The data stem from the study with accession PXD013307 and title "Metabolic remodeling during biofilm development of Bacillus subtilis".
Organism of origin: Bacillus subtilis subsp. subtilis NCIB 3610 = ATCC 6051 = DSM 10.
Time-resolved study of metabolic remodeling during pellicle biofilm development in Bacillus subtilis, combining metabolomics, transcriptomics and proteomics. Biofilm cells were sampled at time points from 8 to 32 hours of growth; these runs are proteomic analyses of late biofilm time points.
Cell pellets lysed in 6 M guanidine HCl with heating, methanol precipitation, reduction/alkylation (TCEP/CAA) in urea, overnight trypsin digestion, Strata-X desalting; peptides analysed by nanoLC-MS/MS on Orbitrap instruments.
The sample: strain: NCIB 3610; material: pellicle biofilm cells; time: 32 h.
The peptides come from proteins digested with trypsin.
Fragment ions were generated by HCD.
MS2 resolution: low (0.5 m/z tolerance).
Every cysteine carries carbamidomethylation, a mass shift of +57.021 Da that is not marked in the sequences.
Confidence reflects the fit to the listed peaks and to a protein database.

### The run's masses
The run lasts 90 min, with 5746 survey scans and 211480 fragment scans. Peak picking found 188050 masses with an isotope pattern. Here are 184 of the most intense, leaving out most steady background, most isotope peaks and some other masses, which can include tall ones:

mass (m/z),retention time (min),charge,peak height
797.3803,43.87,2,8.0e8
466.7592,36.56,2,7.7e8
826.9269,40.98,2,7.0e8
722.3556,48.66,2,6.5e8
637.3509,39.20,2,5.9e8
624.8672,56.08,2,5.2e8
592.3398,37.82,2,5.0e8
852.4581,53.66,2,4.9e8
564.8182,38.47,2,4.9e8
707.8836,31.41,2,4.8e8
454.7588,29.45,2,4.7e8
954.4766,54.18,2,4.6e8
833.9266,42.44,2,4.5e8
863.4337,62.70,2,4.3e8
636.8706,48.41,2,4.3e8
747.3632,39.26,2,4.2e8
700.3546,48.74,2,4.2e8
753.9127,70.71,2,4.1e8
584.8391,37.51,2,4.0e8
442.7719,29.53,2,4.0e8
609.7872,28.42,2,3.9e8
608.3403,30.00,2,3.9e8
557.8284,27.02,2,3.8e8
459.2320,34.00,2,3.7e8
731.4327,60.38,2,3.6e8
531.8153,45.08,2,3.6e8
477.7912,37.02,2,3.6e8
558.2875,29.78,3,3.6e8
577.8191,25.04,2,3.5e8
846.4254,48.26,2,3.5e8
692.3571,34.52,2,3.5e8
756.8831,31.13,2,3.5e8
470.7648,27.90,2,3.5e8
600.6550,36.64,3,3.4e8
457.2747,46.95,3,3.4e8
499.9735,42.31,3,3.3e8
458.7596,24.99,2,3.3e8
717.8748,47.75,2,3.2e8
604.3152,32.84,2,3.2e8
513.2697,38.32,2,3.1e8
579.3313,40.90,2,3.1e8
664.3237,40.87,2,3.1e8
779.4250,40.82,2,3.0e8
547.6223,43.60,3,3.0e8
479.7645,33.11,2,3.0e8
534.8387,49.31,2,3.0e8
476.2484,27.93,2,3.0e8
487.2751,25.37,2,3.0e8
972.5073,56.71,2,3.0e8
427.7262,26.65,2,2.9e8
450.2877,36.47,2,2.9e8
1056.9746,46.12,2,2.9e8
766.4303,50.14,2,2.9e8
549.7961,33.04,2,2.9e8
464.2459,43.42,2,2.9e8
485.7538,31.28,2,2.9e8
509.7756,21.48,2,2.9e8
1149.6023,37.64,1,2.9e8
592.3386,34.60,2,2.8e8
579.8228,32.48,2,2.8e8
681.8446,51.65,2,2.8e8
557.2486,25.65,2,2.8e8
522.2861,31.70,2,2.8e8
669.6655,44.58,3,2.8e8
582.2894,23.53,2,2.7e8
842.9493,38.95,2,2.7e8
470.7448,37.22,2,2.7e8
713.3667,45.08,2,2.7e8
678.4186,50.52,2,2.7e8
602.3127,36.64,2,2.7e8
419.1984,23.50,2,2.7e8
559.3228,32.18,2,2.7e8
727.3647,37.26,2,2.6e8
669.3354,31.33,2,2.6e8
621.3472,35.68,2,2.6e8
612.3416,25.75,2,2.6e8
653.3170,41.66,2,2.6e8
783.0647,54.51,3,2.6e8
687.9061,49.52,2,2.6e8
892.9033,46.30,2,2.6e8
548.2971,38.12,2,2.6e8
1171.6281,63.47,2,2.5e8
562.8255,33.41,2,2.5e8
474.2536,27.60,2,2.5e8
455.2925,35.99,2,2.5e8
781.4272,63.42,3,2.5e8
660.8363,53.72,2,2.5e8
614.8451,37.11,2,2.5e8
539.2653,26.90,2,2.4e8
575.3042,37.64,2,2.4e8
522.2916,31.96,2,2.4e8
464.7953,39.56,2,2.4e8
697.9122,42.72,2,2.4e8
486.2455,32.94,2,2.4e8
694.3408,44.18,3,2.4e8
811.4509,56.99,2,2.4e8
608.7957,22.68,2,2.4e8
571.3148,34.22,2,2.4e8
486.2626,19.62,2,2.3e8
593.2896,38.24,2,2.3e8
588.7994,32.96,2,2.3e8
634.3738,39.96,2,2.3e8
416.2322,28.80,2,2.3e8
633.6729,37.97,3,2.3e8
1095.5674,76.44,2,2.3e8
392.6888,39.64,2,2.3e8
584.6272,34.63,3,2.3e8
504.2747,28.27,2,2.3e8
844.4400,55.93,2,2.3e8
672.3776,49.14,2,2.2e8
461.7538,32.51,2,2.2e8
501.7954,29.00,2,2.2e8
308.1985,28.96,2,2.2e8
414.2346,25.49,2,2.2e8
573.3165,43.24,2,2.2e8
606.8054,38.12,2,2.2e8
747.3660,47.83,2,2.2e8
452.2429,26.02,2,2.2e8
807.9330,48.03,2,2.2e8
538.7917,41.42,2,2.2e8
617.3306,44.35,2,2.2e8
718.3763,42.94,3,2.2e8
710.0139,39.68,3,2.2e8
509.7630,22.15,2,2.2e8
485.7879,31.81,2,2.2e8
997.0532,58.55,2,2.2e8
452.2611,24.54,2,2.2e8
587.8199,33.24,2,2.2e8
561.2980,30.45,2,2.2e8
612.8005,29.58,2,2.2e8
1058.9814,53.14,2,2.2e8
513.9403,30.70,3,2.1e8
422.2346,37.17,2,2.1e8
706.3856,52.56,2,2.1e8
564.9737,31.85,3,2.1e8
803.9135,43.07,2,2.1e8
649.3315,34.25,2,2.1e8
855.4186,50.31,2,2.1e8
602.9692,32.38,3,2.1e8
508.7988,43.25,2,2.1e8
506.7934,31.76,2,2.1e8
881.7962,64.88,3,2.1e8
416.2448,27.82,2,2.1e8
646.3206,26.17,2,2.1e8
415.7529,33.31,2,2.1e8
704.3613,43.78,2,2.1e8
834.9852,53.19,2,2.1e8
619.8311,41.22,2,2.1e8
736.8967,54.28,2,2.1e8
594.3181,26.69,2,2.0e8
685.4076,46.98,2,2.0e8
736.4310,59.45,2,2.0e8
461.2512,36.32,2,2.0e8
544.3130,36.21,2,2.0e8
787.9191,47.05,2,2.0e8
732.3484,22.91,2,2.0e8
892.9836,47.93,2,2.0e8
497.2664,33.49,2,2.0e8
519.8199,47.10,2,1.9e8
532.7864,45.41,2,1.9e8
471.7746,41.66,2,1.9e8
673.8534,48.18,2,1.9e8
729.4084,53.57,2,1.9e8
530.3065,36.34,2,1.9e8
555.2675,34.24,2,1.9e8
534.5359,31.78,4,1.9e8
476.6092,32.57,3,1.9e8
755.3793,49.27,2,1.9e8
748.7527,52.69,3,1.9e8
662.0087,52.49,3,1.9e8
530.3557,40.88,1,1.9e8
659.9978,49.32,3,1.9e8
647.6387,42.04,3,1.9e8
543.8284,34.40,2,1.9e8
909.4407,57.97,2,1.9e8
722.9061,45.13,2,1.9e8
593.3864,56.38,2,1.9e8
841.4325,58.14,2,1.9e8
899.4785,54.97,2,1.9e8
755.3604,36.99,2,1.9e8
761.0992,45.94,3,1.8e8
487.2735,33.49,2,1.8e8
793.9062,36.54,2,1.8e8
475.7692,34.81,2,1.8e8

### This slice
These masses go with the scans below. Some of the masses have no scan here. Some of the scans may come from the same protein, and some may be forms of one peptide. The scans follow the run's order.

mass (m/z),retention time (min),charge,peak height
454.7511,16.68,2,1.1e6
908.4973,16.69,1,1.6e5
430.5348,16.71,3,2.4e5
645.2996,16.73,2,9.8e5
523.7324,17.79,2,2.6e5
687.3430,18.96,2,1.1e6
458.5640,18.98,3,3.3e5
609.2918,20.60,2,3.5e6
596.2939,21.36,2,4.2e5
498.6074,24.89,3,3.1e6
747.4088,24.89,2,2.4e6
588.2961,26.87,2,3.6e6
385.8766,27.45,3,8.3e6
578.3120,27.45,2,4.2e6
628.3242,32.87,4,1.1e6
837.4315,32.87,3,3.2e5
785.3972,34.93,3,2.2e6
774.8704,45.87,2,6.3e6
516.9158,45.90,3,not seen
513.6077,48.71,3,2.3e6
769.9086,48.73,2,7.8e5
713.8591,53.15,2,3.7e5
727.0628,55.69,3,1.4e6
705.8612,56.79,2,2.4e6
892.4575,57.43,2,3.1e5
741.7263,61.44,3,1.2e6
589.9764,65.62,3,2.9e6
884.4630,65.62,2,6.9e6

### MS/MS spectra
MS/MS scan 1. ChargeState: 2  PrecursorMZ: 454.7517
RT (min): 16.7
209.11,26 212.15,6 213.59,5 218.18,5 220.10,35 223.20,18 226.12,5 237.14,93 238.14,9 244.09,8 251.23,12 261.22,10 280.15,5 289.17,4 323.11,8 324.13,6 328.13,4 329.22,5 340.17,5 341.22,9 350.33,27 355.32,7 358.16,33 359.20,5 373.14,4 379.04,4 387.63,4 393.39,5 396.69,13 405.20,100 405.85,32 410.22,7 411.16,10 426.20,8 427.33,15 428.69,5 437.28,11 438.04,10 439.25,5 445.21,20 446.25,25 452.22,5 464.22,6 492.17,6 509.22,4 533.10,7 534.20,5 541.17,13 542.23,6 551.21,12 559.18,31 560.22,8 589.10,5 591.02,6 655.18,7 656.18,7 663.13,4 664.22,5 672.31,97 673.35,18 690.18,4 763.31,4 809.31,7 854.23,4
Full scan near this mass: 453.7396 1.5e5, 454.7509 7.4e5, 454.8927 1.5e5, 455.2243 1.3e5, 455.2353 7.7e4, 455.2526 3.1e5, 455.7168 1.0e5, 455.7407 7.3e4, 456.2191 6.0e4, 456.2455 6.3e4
Best hit: VHINSPNK [99%]
Protein: Guanosine import ATP-binding protein NupO (nupO, O05253)
Labelled peaks:
209.11: a2
223.20: y4(2+)
237.14: b2
244.09: y2-17
261.22: y2
280.15: y5(2+)
340.17: y3-18
341.22: y3-17
350.33: b3
358.16: y3
359.20: y3 isotope
405.20: y7(2+)
445.21: y4
464.22: b4
541.17: y5-18
551.21: b5
559.18: y5
560.22: y5 isotope
672.31: y6
673.35: y6 isotope
809.31: y7

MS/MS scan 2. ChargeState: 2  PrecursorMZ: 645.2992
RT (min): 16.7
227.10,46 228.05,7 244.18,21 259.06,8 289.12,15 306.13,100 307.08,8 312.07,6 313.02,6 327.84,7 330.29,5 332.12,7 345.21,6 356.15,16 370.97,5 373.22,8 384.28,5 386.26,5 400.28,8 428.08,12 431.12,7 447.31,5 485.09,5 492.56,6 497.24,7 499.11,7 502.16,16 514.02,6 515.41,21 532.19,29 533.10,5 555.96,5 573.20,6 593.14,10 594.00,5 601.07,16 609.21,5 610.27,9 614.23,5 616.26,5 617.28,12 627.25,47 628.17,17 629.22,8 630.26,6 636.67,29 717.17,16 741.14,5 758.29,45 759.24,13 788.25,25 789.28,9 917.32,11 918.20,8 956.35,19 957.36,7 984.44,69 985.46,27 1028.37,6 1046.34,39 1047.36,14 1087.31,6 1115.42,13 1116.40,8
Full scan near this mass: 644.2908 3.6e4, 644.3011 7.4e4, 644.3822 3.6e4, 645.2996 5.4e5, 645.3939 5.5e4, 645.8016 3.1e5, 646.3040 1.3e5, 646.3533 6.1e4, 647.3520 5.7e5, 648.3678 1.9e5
Best hit: SREEAANPEMR [99%]
Protein: Uncharacterized membrane protein YuzA (yuzA, O32087)
Labelled peaks:
227.10: b2-17
244.18: b2
289.12: y2-17
306.13: y2
345.21: a3
356.15: b3-17
373.22: b3
485.09: b4-17
502.16: b4
532.19: y4
533.10: y4 isotope
573.20: b5
616.26: a6
627.25: b6-17
628.17: b6-17 isotope
717.17: y6
758.29: b7
759.24: b7 isotope
788.25: y7
789.28: y7 isotope
917.32: y8
918.20: y8 isotope
956.35: a9
984.44: b9
985.46: b9 isotope
1028.37: y9-18
1046.34: y9
1047.36: y9 isotope
1115.42: b10
1116.40: b10 isotope

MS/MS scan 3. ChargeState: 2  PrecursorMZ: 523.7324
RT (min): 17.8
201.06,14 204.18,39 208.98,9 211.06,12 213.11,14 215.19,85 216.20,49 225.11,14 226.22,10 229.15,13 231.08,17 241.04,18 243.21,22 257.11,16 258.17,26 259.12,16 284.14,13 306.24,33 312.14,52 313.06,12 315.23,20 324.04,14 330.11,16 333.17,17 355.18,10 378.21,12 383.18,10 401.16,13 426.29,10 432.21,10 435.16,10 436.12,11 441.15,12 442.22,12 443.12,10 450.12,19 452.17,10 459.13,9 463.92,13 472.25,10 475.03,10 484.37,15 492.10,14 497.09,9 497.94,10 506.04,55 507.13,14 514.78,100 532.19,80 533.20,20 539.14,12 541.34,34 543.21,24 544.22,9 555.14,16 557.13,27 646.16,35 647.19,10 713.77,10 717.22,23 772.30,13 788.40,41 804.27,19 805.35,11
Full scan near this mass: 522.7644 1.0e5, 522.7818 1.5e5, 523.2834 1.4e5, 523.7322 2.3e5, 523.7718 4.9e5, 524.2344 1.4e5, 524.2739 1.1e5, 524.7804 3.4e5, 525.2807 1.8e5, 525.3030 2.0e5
Relative to scan 2, this peptide measures about 243.13 Da lighter. The peaks in common include that scan's y2, y4, y6 and y7. Moved by the same mass: scan 2's b5 to 330.11 (b3 here).
Best hit: EEAANPEMR [99%]
Protein: Uncharacterized membrane protein YuzA (yuzA, O32087)
Labelled peaks:
231.08: a2
241.04: b2-18
306.24: y2
312.14: b3-18
330.11: b3
383.18: b4-18
401.16: b4
435.16: y3
497.09: b5-18
514.78: p-18(2+)
532.19: y4
533.20: y4 isotope
646.16: y5
647.19: y5 isotope
717.22: y6
788.40: y7

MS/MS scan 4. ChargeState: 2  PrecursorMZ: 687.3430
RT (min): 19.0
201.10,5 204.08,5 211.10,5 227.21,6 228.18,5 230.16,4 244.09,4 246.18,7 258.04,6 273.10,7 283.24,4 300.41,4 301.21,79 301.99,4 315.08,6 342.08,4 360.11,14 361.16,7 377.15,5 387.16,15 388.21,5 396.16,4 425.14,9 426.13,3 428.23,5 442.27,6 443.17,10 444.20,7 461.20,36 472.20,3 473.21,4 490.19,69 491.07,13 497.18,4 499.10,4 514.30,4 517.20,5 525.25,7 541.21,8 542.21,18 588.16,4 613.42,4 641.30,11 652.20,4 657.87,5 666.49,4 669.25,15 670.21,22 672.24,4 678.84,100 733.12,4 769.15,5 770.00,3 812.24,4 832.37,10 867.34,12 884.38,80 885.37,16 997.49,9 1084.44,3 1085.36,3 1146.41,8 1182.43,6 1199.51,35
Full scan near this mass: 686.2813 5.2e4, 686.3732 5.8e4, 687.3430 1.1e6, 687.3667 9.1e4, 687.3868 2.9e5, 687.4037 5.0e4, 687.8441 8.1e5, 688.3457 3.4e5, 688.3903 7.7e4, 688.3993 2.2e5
Best hit: RAGQEVQDISDR [99%]
Protein: Guanosine import ATP-binding protein NupO (nupO, O05253)
Labelled peaks:
211.10: b2-17
273.10: y2-17
360.11: y3-17
377.15: y3
396.16: b4-17
443.17: b8(2+)
473.21: y4-17
490.19: y4
491.07: y4 isotope
514.30: a5
525.25: b5-17
542.21: b5
588.16: y5-17
641.30: b6
678.84: p-18(2+)
832.37: y7
867.34: b8-17
884.38: b8
885.37: b8 isotope
997.49: b9
1084.44: b10
1146.41: y10
1182.43: b11-17
1199.51: b11

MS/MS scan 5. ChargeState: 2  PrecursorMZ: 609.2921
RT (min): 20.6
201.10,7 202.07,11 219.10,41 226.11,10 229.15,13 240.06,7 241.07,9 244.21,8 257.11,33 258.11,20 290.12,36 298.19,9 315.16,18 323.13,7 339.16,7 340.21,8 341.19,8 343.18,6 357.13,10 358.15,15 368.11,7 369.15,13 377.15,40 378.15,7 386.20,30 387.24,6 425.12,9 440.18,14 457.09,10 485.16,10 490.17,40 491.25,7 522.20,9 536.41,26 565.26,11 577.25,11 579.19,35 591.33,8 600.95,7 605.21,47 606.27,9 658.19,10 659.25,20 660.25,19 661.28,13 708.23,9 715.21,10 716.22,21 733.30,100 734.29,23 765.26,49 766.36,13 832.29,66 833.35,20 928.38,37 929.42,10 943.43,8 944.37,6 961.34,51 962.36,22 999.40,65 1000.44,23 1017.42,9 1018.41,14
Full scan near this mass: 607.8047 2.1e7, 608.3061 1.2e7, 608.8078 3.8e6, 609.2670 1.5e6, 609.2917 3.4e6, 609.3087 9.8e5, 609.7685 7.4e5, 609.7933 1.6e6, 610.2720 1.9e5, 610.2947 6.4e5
Compared with scan 4, this peptide measures about 156.10 Da lighter. Shared peaks include scan 4's y3, y4 and y7. Shifted by that mass: that scan's b5 to 386.20 (b4 here), b6 to 485.16 (b5 here), b10 to 928.38 (b9 here).
Best hit: AGQEVQDISDR [99%]
Protein: Guanosine import ATP-binding protein NupO (nupO, O05253)
Labelled peaks:
229.15: a3
240.06: b3-17
257.11: b3
290.12: y2
358.15: a4
368.11: b4-18
369.15: b4-17
377.15: y3
378.15: y3 isotope
386.20: b4
387.24: b4 isotope
485.16: b5
490.17: y4
491.25: y4 isotope
605.21: y5
606.27: y5 isotope
733.30: y6
734.29: y6 isotope
832.29: y7
833.35: y7 isotope
928.38: b9
929.42: b9 isotope
943.43: y8-18
961.34: y8
962.36: y8 isotope

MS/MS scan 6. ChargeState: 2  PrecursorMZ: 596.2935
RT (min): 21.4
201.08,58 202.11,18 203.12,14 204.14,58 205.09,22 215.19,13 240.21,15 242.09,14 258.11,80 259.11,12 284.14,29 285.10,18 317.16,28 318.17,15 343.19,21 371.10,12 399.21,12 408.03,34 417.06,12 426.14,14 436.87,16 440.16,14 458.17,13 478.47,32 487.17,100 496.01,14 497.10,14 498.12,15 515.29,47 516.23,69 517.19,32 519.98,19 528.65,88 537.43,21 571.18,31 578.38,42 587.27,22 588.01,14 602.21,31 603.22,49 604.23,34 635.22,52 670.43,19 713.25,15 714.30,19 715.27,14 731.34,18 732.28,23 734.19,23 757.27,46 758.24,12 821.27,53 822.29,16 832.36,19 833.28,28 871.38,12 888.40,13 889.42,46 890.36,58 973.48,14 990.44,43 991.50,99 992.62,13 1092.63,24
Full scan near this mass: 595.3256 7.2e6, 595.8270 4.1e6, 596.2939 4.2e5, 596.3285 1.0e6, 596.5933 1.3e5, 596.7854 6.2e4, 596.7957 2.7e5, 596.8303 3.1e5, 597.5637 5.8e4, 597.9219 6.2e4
Best hit: AADISVGM[Oxidation]QQR [99%]
Protein: Guanosine import ATP-binding protein NupO (nupO, O05253)
Labelled peaks:
240.21: b3-18
258.11: b3
343.19: a4
371.10: b4
440.16: b5-18
458.17: b5
578.38: y4
587.27: p-18(2+)
635.22: y5
734.19: y6
821.27: y7
822.29: y7 isotope
871.38: b9-18
889.42: b9

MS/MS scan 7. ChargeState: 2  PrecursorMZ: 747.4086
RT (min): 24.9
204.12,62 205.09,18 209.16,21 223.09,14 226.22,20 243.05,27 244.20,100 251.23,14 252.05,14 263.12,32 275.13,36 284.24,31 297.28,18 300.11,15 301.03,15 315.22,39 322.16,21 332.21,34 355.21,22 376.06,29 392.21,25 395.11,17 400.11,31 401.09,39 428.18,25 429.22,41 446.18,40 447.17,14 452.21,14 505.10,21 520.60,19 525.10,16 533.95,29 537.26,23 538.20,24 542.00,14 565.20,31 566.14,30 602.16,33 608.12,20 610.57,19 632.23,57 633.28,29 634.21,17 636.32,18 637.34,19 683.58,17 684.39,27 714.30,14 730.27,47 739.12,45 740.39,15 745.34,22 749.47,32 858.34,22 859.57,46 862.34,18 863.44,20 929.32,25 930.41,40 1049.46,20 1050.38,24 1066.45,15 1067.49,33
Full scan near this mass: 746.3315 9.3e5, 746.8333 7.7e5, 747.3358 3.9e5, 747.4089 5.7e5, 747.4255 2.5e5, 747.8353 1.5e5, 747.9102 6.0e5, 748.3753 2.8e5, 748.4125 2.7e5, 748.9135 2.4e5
Best hit: KGEIHALLGENGAGK [99%]
Protein: Guanosine import ATP-binding protein NupO (nupO, O05253)
Labelled peaks:
204.12: y2
275.13: y3
315.22: b3
332.21: y4
428.18: b4
446.18: y5
447.17: y5 isotope
533.95: y11(2+)
537.26: a5
565.20: b5
632.23: y7
633.28: y7 isotope
636.32: b6
683.58: y14(2+)
745.34: y8
749.47: b7
858.34: y9
1066.45: y11

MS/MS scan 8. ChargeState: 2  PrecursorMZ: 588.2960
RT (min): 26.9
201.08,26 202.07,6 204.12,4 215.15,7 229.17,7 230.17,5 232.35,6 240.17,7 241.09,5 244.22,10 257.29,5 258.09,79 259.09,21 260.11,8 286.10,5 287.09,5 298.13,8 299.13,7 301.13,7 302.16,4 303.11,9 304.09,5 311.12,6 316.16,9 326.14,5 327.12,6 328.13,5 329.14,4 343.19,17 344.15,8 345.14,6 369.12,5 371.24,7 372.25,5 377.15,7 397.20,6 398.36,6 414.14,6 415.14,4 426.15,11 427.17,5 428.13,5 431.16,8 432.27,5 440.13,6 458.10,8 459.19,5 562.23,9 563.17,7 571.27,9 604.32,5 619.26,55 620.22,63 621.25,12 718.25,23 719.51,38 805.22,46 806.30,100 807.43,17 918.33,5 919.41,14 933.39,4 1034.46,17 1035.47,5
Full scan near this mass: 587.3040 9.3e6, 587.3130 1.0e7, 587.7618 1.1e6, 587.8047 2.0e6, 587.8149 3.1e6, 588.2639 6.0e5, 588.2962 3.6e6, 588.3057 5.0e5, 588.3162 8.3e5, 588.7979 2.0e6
Against scan 6, the neutral mass is about 15.99 Da lighter. The peaks in common include scan 6's b3, b4 and b5. Moved by the same mass: scan 6's y4 to 562.23, y5 to 619.26, y6 to 718.25, y7 to 805.22.
Best hit: AADISVGMQQR [99%]
Protein: Guanosine import ATP-binding protein NupO (nupO, O05253)
Labelled peaks:
240.17: b3-18
258.09: b3
286.10: y2-17
303.11: y2
343.19: a4
371.24: b4
414.14: y3-17
431.16: y3
440.13: b5-18
458.10: b5
562.23: y4
619.26: y5
718.25: y6
805.22: y7
918.33: y8

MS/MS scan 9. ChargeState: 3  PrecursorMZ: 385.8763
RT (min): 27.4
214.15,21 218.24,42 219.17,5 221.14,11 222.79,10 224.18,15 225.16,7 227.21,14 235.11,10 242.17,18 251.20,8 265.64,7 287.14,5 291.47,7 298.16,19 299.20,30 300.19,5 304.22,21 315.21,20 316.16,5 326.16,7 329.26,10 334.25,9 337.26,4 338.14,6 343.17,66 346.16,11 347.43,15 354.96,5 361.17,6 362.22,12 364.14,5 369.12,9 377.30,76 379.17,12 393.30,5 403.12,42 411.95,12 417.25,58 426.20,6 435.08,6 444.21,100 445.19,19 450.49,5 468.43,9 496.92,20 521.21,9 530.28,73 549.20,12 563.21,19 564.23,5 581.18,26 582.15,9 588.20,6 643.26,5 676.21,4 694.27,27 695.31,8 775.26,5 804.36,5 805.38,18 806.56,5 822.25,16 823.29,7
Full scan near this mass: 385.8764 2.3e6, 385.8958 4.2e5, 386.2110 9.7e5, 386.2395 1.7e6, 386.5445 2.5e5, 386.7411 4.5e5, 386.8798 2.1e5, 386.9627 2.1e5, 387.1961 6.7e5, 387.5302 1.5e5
Best hit: YGLQIHPEAK [99%]
Protein: Guanosine import ATP-binding protein NupO (nupO, O05253)
Labelled peaks:
218.24: y2
221.14: b2
334.25: b3
411.95: y7(2+)
426.20: y4-18
444.21: y4
468.43: y8(2+)
581.18: y5
582.15: y5 isotope
694.27: y6
822.25: y7
823.29: y7 isotope

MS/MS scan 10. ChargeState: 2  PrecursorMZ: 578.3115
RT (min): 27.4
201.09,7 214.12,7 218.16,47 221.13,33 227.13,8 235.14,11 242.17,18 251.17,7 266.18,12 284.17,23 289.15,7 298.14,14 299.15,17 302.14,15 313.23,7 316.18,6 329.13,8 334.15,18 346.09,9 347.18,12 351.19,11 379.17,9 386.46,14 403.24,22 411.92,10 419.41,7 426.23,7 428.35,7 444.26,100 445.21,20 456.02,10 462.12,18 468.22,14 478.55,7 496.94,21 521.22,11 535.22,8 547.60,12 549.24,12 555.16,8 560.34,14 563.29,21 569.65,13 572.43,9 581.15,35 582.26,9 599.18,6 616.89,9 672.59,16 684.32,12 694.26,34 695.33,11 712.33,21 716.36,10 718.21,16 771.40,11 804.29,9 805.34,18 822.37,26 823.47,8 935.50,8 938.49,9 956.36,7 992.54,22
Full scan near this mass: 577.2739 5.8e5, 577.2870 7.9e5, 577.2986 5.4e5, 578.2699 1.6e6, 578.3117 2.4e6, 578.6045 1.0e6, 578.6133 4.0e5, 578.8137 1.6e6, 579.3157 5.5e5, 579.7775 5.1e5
Same neutral mass as scan 9, in a different charge state and at about the same time. Shared peaks include scan 9's b3, y2, y4, y5, y6, y7, y7(2+) and y8(2+).
Best hit: YGLQIHPEAK [99%]
Protein: Guanosine import ATP-binding protein NupO (nupO, O05253)
Labelled peaks:
201.09: y2-17
218.16: y2
221.13: b2
316.18: b3-18
329.13: y3-18
334.15: b3
347.18: y3
411.92: y7(2+)
426.23: y4-18
444.26: y4
462.12: b4
468.22: y8(2+)
496.94: y9(2+)
563.29: y5-18
581.15: y5
582.26: y5 isotope
684.32: a6
694.26: y6
712.33: b6
822.37: y7
823.47: y7 isotope
935.50: y8
938.49: b8
992.54: y9

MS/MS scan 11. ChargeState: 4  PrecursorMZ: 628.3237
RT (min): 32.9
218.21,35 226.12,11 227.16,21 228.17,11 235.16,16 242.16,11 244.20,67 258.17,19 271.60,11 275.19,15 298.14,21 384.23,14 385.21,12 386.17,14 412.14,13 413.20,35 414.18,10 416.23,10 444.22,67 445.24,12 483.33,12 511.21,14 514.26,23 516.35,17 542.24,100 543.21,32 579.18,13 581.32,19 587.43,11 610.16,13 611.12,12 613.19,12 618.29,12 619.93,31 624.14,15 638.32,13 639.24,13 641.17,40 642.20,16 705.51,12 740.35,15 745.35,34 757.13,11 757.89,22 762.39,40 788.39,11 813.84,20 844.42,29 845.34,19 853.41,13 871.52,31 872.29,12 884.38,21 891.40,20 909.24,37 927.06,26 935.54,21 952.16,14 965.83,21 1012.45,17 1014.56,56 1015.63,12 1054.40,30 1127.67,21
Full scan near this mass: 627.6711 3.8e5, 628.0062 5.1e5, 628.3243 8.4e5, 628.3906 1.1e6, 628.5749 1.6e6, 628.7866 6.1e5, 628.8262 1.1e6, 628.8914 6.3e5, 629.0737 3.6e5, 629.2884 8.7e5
Compared with scan 4, the neutral mass is about 1136.59 Da heavier. The peaks in common include that scan's b5, b6 and b8.
Best hit: RAGQEVQDISDRYGLQIHPEAK [99%]
Protein: Guanosine import ATP-binding protein NupO (nupO, O05253)
Labelled peaks:
218.21: y2
271.60: b5(2+)
413.20: b4
414.18: b4 isotope
444.22: y4
445.24: y4 isotope
514.26: a5
542.24: b5
543.21: b5 isotope
581.32: y5
641.17: b6
642.20: b6 isotope
757.89: y13(2+)
788.39: b14(2+)
813.84: y14(2+)
871.52: y15(2+)
884.38: b8
909.24: b16(2+)
935.54: y8

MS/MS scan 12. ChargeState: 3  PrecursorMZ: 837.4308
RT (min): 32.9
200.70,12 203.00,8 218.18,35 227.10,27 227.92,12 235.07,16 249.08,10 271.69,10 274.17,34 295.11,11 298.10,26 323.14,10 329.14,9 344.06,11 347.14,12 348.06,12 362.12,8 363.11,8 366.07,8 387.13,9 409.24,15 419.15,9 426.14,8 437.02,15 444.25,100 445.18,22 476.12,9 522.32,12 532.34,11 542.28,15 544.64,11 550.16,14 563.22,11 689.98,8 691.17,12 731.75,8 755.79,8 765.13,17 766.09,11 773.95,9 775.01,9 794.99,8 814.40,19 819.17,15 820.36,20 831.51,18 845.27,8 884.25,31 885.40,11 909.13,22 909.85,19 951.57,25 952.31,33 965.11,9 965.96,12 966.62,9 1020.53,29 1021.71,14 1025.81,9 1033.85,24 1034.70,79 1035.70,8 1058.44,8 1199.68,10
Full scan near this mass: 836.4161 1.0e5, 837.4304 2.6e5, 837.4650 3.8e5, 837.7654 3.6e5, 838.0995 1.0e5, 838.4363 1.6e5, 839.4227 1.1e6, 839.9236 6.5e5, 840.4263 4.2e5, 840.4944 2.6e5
The same neutral mass as scan 11, at another charge and at about the same time. Shared peaks include scan 11's b5, b5(2+), b8, b16(2+), y2 and y4.
Best hit: RAGQEVQDISDRYGLQIHPEAK [90%]
Protein: Guanosine import ATP-binding protein NupO (nupO, O05253)
Labelled peaks:
218.18: y2
271.69: b5(2+)
329.14: y3-18
347.14: y3
426.14: y4-18
444.25: y4
445.18: y4 isotope
542.28: b5
563.22: y5-18
689.98: b18(3+)
755.79: y20-18(3+)
814.40: y14(2+)
831.51: p-18(3+)
845.27: b15(2+)
884.25: b8
885.40: b8 isotope
909.13: b16(2+)
965.96: b17(2+)
1199.68: b11

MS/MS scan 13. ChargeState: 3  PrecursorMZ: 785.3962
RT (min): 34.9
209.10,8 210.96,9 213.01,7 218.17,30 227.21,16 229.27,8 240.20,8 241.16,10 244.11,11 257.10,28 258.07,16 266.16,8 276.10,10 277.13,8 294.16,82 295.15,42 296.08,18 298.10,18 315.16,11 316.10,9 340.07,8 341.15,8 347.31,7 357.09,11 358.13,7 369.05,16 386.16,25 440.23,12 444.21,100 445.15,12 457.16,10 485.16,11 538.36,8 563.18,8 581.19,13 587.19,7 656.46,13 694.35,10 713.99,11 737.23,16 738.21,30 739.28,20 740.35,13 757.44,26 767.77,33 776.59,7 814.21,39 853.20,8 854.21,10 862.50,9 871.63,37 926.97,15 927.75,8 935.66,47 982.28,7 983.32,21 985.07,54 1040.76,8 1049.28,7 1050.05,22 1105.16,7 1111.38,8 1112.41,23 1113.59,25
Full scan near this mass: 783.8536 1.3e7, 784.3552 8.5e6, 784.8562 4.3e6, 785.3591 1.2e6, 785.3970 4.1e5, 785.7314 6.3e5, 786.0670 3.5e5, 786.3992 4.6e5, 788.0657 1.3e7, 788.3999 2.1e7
Against scan 11, the neutral mass is about 156.10 Da lighter. The peaks in common include scan 11's y2, y4, y5, y13(2+), y14(2+) and y15(2+). Moved by the same mass: that scan's b4 to 257.10 (b3 here), b5 to 386.16 (b4 here), b6 to 485.16 (b5 here).
Best hit: AGQEVQDISDRYGLQIHPEAK [99%]
Protein: Guanosine import ATP-binding protein NupO (nupO, O05253)
Labelled peaks:
218.17: y2
229.27: a3
257.10: b3
347.31: y3
386.16: b4
444.21: y4
445.15: y4 isotope
485.16: b5
581.19: y5
656.46: y11(2+)
694.35: y6
713.99: y12(2+)
757.44: y13(2+)
814.21: y14(2+)
862.50: y15-18(2+)
871.63: y15(2+)
935.66: y16(2+) or y8
985.07: y17(2+)
1113.59: y19(2+)

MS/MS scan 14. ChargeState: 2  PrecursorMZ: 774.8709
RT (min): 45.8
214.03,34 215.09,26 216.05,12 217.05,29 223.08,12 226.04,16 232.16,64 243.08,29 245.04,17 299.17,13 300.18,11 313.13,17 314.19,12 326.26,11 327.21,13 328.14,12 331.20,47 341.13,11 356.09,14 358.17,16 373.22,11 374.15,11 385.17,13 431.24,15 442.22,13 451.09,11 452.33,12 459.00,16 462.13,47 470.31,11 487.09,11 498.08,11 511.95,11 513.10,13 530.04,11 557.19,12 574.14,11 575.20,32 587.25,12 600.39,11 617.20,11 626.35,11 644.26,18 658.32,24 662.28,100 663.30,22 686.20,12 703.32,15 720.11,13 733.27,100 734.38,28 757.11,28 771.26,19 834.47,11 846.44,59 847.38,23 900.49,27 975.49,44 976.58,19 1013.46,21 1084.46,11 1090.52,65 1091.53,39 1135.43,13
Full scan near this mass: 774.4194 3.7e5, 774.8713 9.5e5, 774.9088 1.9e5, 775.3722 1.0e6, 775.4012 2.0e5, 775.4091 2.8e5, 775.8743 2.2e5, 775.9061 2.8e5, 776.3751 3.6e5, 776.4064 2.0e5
Best hit: DTNQDELASLMVGR [99%]
Protein: Guanosine import ATP-binding protein NupO (nupO, O05253)
Labelled peaks:
214.03: y2-18
217.05: b2
232.16: y2
313.13: y3-18 or b3-18
331.20: y3
431.24: a4
442.22: b4-17
459.00: b4
462.13: y4
557.19: b5-17
574.14: b5
575.20: y5
662.28: y6
663.30: y6 isotope
686.20: b6-17
703.32: b6
733.27: y7
734.38: y7 isotope
846.44: y8
847.38: y8 isotope
975.49: y9
976.58: y9 isotope
1090.52: y10
1091.53: y10 isotope

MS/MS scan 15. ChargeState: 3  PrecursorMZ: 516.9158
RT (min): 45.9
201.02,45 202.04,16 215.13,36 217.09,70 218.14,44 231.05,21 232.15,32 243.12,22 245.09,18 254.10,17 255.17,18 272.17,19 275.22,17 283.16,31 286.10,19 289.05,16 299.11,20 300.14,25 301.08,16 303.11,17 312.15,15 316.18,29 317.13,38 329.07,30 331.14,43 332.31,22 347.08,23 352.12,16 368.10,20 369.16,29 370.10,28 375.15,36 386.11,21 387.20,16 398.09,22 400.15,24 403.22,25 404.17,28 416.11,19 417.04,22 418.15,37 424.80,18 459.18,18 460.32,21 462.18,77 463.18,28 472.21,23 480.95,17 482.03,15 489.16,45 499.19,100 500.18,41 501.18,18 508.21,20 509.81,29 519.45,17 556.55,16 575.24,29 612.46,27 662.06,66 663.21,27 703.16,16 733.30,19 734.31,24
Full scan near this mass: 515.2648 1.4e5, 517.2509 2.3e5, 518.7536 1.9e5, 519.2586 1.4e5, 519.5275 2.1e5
The same neutral mass as scan 14, in a different charge state and at about the same time. Recurring here: that scan's b2, b4, b6, y2, y4, y5, y6 and y7.
Best hit: DTNQDELASLMVGR [99%]
Protein: Guanosine import ATP-binding protein NupO (nupO, O05253)
Labelled peaks:
217.09: b2
232.15: y2
303.11: a3
331.14: y3 or b3
459.18: b4
462.18: y4
463.18: y4 isotope
575.24: y5
662.06: y6
663.21: y6 isotope
703.16: b6
733.30: y7

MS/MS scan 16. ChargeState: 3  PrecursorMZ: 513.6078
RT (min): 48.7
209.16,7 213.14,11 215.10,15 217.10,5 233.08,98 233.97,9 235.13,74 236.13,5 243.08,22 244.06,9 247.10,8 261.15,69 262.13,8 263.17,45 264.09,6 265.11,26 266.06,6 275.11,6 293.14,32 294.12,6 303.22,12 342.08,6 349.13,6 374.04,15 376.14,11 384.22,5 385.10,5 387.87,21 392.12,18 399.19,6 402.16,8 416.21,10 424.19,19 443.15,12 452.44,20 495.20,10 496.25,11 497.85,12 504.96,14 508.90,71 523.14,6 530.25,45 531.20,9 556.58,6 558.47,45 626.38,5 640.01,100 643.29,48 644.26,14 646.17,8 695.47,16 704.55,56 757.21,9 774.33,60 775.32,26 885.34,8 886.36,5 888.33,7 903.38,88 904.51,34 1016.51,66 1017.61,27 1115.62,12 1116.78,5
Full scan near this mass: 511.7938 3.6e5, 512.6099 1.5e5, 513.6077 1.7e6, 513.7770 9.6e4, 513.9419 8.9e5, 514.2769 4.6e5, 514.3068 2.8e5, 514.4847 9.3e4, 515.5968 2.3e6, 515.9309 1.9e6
Best hit: MEYVIEMLNIRK [99%]
Protein: Guanosine import ATP-binding protein NupO (nupO, O05253)
Labelled peaks:
233.08: a2
243.08: b2-18
261.15: b2
303.22: y2
374.04: b6-18(2+)
387.87: y6(2+)
399.19: y3-17
416.21: y3
424.19: b3
443.15: y7-18(2+)
452.44: y7(2+)
495.20: a4
496.25: b8-18(2+)
508.90: y8(2+)
523.14: b4
530.25: y4
531.20: y4 isotope
558.47: y9(2+)
626.38: y5-17
640.01: y10(2+)
643.29: y5
644.26: y5 isotope
695.47: y11-18(2+)
704.55: y11(2+)
774.33: y6
775.32: y6 isotope
885.34: y7-18
886.36: y7-18 isotope
903.38: y7
904.51: y7 isotope
1016.51: y8
1017.61: y8 isotope
1115.62: y9
1116.78: y9 isotope

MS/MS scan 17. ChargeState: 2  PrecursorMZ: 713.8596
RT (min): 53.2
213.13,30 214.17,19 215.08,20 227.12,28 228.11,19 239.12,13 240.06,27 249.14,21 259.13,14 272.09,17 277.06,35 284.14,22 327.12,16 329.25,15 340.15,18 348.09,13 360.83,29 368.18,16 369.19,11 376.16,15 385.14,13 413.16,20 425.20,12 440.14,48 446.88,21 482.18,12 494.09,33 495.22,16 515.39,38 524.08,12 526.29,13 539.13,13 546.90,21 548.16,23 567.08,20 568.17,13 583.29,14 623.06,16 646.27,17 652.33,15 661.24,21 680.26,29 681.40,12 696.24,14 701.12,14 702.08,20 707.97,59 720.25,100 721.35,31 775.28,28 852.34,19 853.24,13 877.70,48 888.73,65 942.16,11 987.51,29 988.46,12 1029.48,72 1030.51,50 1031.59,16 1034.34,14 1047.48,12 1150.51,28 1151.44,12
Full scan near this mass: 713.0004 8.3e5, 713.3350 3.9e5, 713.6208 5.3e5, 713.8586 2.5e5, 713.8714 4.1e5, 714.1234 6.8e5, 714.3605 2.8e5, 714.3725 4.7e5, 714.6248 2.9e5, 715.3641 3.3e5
Best hit: M[Oxidation]EYVIEMLNIR [99%]
Protein: Guanosine import ATP-binding protein NupO (nupO, O05253)
Labelled peaks:
249.14: a2
259.13: b2-18
277.06: b2
385.14: y3-17
440.14: b3
494.09: y8(2+)
515.39: y4
539.13: b4
646.27: y5
652.33: b5
775.28: y6
888.73: y7
987.51: y8
988.46: y8 isotope
1150.51: y9
1151.44: y9 isotope

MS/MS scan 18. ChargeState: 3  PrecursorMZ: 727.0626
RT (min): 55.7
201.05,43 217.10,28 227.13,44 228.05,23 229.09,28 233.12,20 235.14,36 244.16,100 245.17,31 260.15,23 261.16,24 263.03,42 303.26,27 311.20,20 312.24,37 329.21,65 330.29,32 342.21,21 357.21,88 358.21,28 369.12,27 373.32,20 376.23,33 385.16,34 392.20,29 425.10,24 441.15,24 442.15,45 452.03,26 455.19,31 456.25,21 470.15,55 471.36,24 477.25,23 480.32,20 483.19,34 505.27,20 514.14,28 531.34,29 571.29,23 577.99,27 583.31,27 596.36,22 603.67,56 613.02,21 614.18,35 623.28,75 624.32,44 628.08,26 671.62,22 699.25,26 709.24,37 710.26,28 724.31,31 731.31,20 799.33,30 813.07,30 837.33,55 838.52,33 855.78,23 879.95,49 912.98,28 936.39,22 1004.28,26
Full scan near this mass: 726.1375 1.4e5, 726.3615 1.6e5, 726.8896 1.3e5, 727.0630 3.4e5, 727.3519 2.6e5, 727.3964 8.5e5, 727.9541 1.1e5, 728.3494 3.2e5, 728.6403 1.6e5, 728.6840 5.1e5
Best hit: GADILIFDEPTAVLTPHEIK [99%]
Protein: Guanosine import ATP-binding protein NupO (nupO, O05253)
Labelled peaks:
244.16: b3
260.15: y2
312.24: y5(2+)
357.21: b4
358.21: b4 isotope
470.15: b5
583.31: b6
603.67: y11(2+)
623.28: y5
724.31: y6
799.33: y14(2+)
837.33: y7
838.52: y7 isotope
855.78: y15(2+)
936.39: y8

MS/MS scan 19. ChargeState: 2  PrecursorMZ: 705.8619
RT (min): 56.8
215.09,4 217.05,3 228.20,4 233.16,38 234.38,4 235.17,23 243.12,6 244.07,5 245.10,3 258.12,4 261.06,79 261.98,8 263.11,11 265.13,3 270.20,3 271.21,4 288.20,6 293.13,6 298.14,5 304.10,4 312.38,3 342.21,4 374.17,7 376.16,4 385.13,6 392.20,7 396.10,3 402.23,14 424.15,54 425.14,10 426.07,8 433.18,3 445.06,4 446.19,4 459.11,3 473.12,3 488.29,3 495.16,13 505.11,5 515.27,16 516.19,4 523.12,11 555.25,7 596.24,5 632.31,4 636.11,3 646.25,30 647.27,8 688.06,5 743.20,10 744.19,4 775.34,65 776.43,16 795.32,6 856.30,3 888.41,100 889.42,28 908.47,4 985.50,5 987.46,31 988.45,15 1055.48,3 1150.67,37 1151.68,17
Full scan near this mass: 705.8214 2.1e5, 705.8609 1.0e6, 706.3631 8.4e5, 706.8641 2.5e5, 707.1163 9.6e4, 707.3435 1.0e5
Relative to scan 17, the neutral mass is about 16.00 Da lighter. The peaks in common include that scan's y4, y5, y6, y7, y8 and y9. Shifted by that mass: that scan's b2 to 261.06, b3 to 424.15, b4 to 523.12, b5 to 636.11.
Best hit: MEYVIEMLNIR [99%]
Protein: Guanosine import ATP-binding protein NupO (nupO, O05253)
Labelled peaks:
233.16: a2
243.12: b2-18
261.06: b2
270.20: y2-18
271.21: y2-17
288.20: y2
385.13: y3-17
396.10: a3
402.23: y3
424.15: b3
425.14: b3 isotope
495.16: a4
505.11: b4-18
515.27: y4
516.19: y4 isotope
523.12: b4
636.11: b5
646.25: y5
647.27: y5 isotope
775.34: y6
776.43: y6 isotope
888.41: y7
889.42: y7 isotope
987.46: y8
988.45: y8 isotope
1150.67: y9
1151.68: y9 isotope

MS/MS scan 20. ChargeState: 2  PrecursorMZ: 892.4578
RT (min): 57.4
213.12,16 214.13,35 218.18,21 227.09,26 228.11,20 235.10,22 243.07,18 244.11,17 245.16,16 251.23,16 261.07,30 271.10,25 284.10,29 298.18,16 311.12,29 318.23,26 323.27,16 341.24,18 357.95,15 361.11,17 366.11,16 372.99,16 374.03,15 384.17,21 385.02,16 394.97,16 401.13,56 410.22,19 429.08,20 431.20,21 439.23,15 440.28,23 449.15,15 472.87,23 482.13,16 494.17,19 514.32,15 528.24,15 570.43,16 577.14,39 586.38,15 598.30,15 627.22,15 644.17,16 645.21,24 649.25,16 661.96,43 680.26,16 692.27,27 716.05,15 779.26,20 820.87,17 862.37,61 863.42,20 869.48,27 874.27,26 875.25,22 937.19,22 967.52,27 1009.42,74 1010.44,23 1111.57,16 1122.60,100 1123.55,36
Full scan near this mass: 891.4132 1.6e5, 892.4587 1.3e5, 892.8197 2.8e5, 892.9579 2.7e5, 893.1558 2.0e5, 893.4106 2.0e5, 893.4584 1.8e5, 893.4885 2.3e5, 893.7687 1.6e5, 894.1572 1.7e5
Best hit: STLM[Oxidation]NVLFGLYQPER [90%]
Protein: Guanosine import ATP-binding protein NupO (nupO, O05253)
Labelled peaks:
284.10: b3-18
384.17: y3-17
401.13: y3
431.20: b4-18
449.15: b4
644.17: b6-18
645.21: b6-17
692.27: y5
862.37: y7
863.42: y7 isotope
1009.42: y8
1010.44: y8 isotope
1122.60: y9
1123.55: y9 isotope

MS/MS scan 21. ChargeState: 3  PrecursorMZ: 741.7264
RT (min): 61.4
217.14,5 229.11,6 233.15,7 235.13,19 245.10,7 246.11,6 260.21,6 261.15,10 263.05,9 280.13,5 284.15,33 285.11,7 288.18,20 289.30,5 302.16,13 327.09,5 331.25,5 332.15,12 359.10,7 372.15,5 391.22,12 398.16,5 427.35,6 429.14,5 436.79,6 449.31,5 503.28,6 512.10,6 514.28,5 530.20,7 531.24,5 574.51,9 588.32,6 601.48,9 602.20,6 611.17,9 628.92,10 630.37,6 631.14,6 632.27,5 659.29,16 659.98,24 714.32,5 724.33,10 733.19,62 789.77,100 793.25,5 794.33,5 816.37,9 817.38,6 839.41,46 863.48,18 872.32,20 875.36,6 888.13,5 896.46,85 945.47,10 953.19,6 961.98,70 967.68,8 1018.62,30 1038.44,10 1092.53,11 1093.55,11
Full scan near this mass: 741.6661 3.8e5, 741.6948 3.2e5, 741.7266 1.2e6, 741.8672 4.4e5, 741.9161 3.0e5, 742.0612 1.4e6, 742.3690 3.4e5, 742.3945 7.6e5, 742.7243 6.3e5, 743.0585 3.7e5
Best hit: STLMNVLFGLYQPERGEIR [99%]
Protein: Guanosine import ATP-binding protein NupO (nupO, O05253)
Labelled peaks:
284.15: b3-18
288.18: y2
302.16: b3
574.51: y9(2+)
630.37: y5
659.29: y11(2+)
733.19: y12(2+) or b13(2+)
789.77: y13(2+)
839.41: y14(2+)
875.36: b15(2+)
896.46: y15(2+)
945.47: b9-18
961.98: y16(2+)

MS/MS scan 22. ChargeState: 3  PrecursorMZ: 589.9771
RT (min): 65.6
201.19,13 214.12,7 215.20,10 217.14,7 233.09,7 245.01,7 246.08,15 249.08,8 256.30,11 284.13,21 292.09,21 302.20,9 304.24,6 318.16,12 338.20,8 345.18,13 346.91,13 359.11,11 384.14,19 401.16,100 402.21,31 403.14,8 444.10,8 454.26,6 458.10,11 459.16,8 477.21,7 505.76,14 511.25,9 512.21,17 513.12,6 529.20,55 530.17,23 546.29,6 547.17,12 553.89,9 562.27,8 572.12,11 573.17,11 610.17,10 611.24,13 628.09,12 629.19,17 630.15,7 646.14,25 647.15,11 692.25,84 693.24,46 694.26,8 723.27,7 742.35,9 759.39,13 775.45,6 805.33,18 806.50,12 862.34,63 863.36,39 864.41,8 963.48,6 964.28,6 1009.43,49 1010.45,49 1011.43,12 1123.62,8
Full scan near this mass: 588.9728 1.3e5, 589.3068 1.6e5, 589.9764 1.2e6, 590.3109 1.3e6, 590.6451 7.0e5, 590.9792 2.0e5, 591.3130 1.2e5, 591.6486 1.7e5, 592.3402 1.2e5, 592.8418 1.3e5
Compared with scan 20, this peptide measures about 15.99 Da lighter. The peaks in common include that scan's y3, y5, y7 and y8.
Best hit: STLMNVLFGLYQPER [99%]
Protein: Guanosine import ATP-binding protein NupO (nupO, O05253)
Labelled peaks:
201.19: y3(2+)
217.14: b4(2+)
284.13: b3-18
302.20: b3
304.24: y2
384.14: y3-17
401.16: y3
402.21: y3 isotope
511.25: y4-18
512.21: y4-17
513.12: y4-17 isotope
529.20: y4
547.17: b5
562.27: y9(2+)
611.24: y10(2+) or b11-18(2+)
629.19: b6-17
630.15: b6-17 isotope
646.14: b6
647.15: b6 isotope
692.25: y5
693.24: y5 isotope
742.35: b7-17
759.39: b7
805.33: y6
806.50: y6 isotope
862.34: y7
863.36: y7 isotope
963.48: b9
1009.43: y8

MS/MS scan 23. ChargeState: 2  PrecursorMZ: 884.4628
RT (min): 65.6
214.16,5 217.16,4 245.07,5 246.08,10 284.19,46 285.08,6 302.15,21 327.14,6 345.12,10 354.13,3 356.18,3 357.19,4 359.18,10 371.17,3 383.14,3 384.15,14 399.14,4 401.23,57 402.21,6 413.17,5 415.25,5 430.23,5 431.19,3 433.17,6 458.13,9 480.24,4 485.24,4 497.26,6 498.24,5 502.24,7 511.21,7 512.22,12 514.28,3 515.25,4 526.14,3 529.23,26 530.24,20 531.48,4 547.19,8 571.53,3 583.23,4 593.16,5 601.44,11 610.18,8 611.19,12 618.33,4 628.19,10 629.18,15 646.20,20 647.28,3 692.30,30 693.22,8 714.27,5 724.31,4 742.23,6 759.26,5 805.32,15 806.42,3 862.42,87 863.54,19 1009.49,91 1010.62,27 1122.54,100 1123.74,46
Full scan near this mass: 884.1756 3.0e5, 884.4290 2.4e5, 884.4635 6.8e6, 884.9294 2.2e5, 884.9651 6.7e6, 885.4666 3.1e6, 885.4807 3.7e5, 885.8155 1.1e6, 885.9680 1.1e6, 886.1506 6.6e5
Same neutral mass as scan 22, in a different charge state and at about the same time. The peaks in common include that scan's b5, b6, b7, y3, y5, y6, y7 and y8.
Best hit: STLMNVLFGLYQPER [99%]
Protein: Guanosine import ATP-binding protein NupO (nupO, O05253)
Labelled peaks:
284.19: b3-18
302.15: b3
383.14: y3-18
384.15: y3-17
401.23: y3
402.21: y3 isotope
415.25: b4-18
433.17: b4
511.21: y4-18
512.22: y4-17
529.23: y4 or b5-18
547.19: b5
611.19: y10(2+)
618.33: a6
628.19: b6-18
629.18: b6-17
646.20: b6
647.28: b6 isotope
692.30: y5
693.22: y5 isotope
759.26: b7
805.32: y6
806.42: y6 isotope
862.42: y7
863.54: y7 isotope
1009.49: y8
1010.62: y8 isotope
1122.54: y9
1123.74: y9 isotope

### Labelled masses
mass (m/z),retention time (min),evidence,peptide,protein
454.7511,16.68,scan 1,VHINSPNK,nupO
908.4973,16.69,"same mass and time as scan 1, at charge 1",VHINSPNK,nupO
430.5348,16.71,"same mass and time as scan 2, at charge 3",SREEAANPEMR,yuzA
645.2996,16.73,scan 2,SREEAANPEMR,yuzA
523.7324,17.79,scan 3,EEAANPEMR,yuzA
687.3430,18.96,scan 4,RAGQEVQDISDR,nupO
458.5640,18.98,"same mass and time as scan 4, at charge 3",RAGQEVQDISDR,nupO
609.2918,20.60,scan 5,AGQEVQDISDR,nupO
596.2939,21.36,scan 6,AADISVGM[Oxidation]QQR,nupO
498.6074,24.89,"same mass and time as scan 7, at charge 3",KGEIHALLGENGAGK,nupO
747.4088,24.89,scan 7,KGEIHALLGENGAGK,nupO
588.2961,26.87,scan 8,AADISVGMQQR,nupO
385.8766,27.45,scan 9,YGLQIHPEAK,nupO
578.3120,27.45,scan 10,YGLQIHPEAK,nupO
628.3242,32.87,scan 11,RAGQEVQDISDRYGLQIHPEAK,nupO
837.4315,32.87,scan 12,RAGQEVQDISDRYGLQIHPEAK,nupO
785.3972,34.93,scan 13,AGQEVQDISDRYGLQIHPEAK,nupO
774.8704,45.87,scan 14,DTNQDELASLMVGR,nupO
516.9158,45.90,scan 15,DTNQDELASLMVGR,nupO
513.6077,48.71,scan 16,MEYVIEMLNIRK,nupO
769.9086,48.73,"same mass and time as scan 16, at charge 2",MEYVIEMLNIRK,nupO
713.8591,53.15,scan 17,M[Oxidation]EYVIEMLNIR,nupO
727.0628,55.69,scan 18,GADILIFDEPTAVLTPHEIK,nupO
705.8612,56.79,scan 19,MEYVIEMLNIR,nupO
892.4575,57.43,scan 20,STLM[Oxidation]NVLFGLYQPER,nupO
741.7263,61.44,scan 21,STLMNVLFGLYQPERGEIR,nupO
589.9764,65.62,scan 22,STLMNVLFGLYQPER,nupO
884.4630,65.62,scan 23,STLMNVLFGLYQPER,nupO

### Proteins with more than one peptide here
- Scans 1, 4, 5, 6, 7, 8, 9, 10, 11, 12, 13, 14, 15, 16, 17, 18, 19, 20, 21, 22 and 23: 14 peptides of Guanosine import ATP-binding protein NupO (nupO, O05253). These scans cover residues 1-12, 29-62, 68-75, 116-148, 158-177 and 226-239 of its 510 residues.
- Scans 2 and 3: 2 peptides of Uncharacterized membrane protein YuzA (yuzA, O32087). These scans cover residues 68-78 of its 78 residues.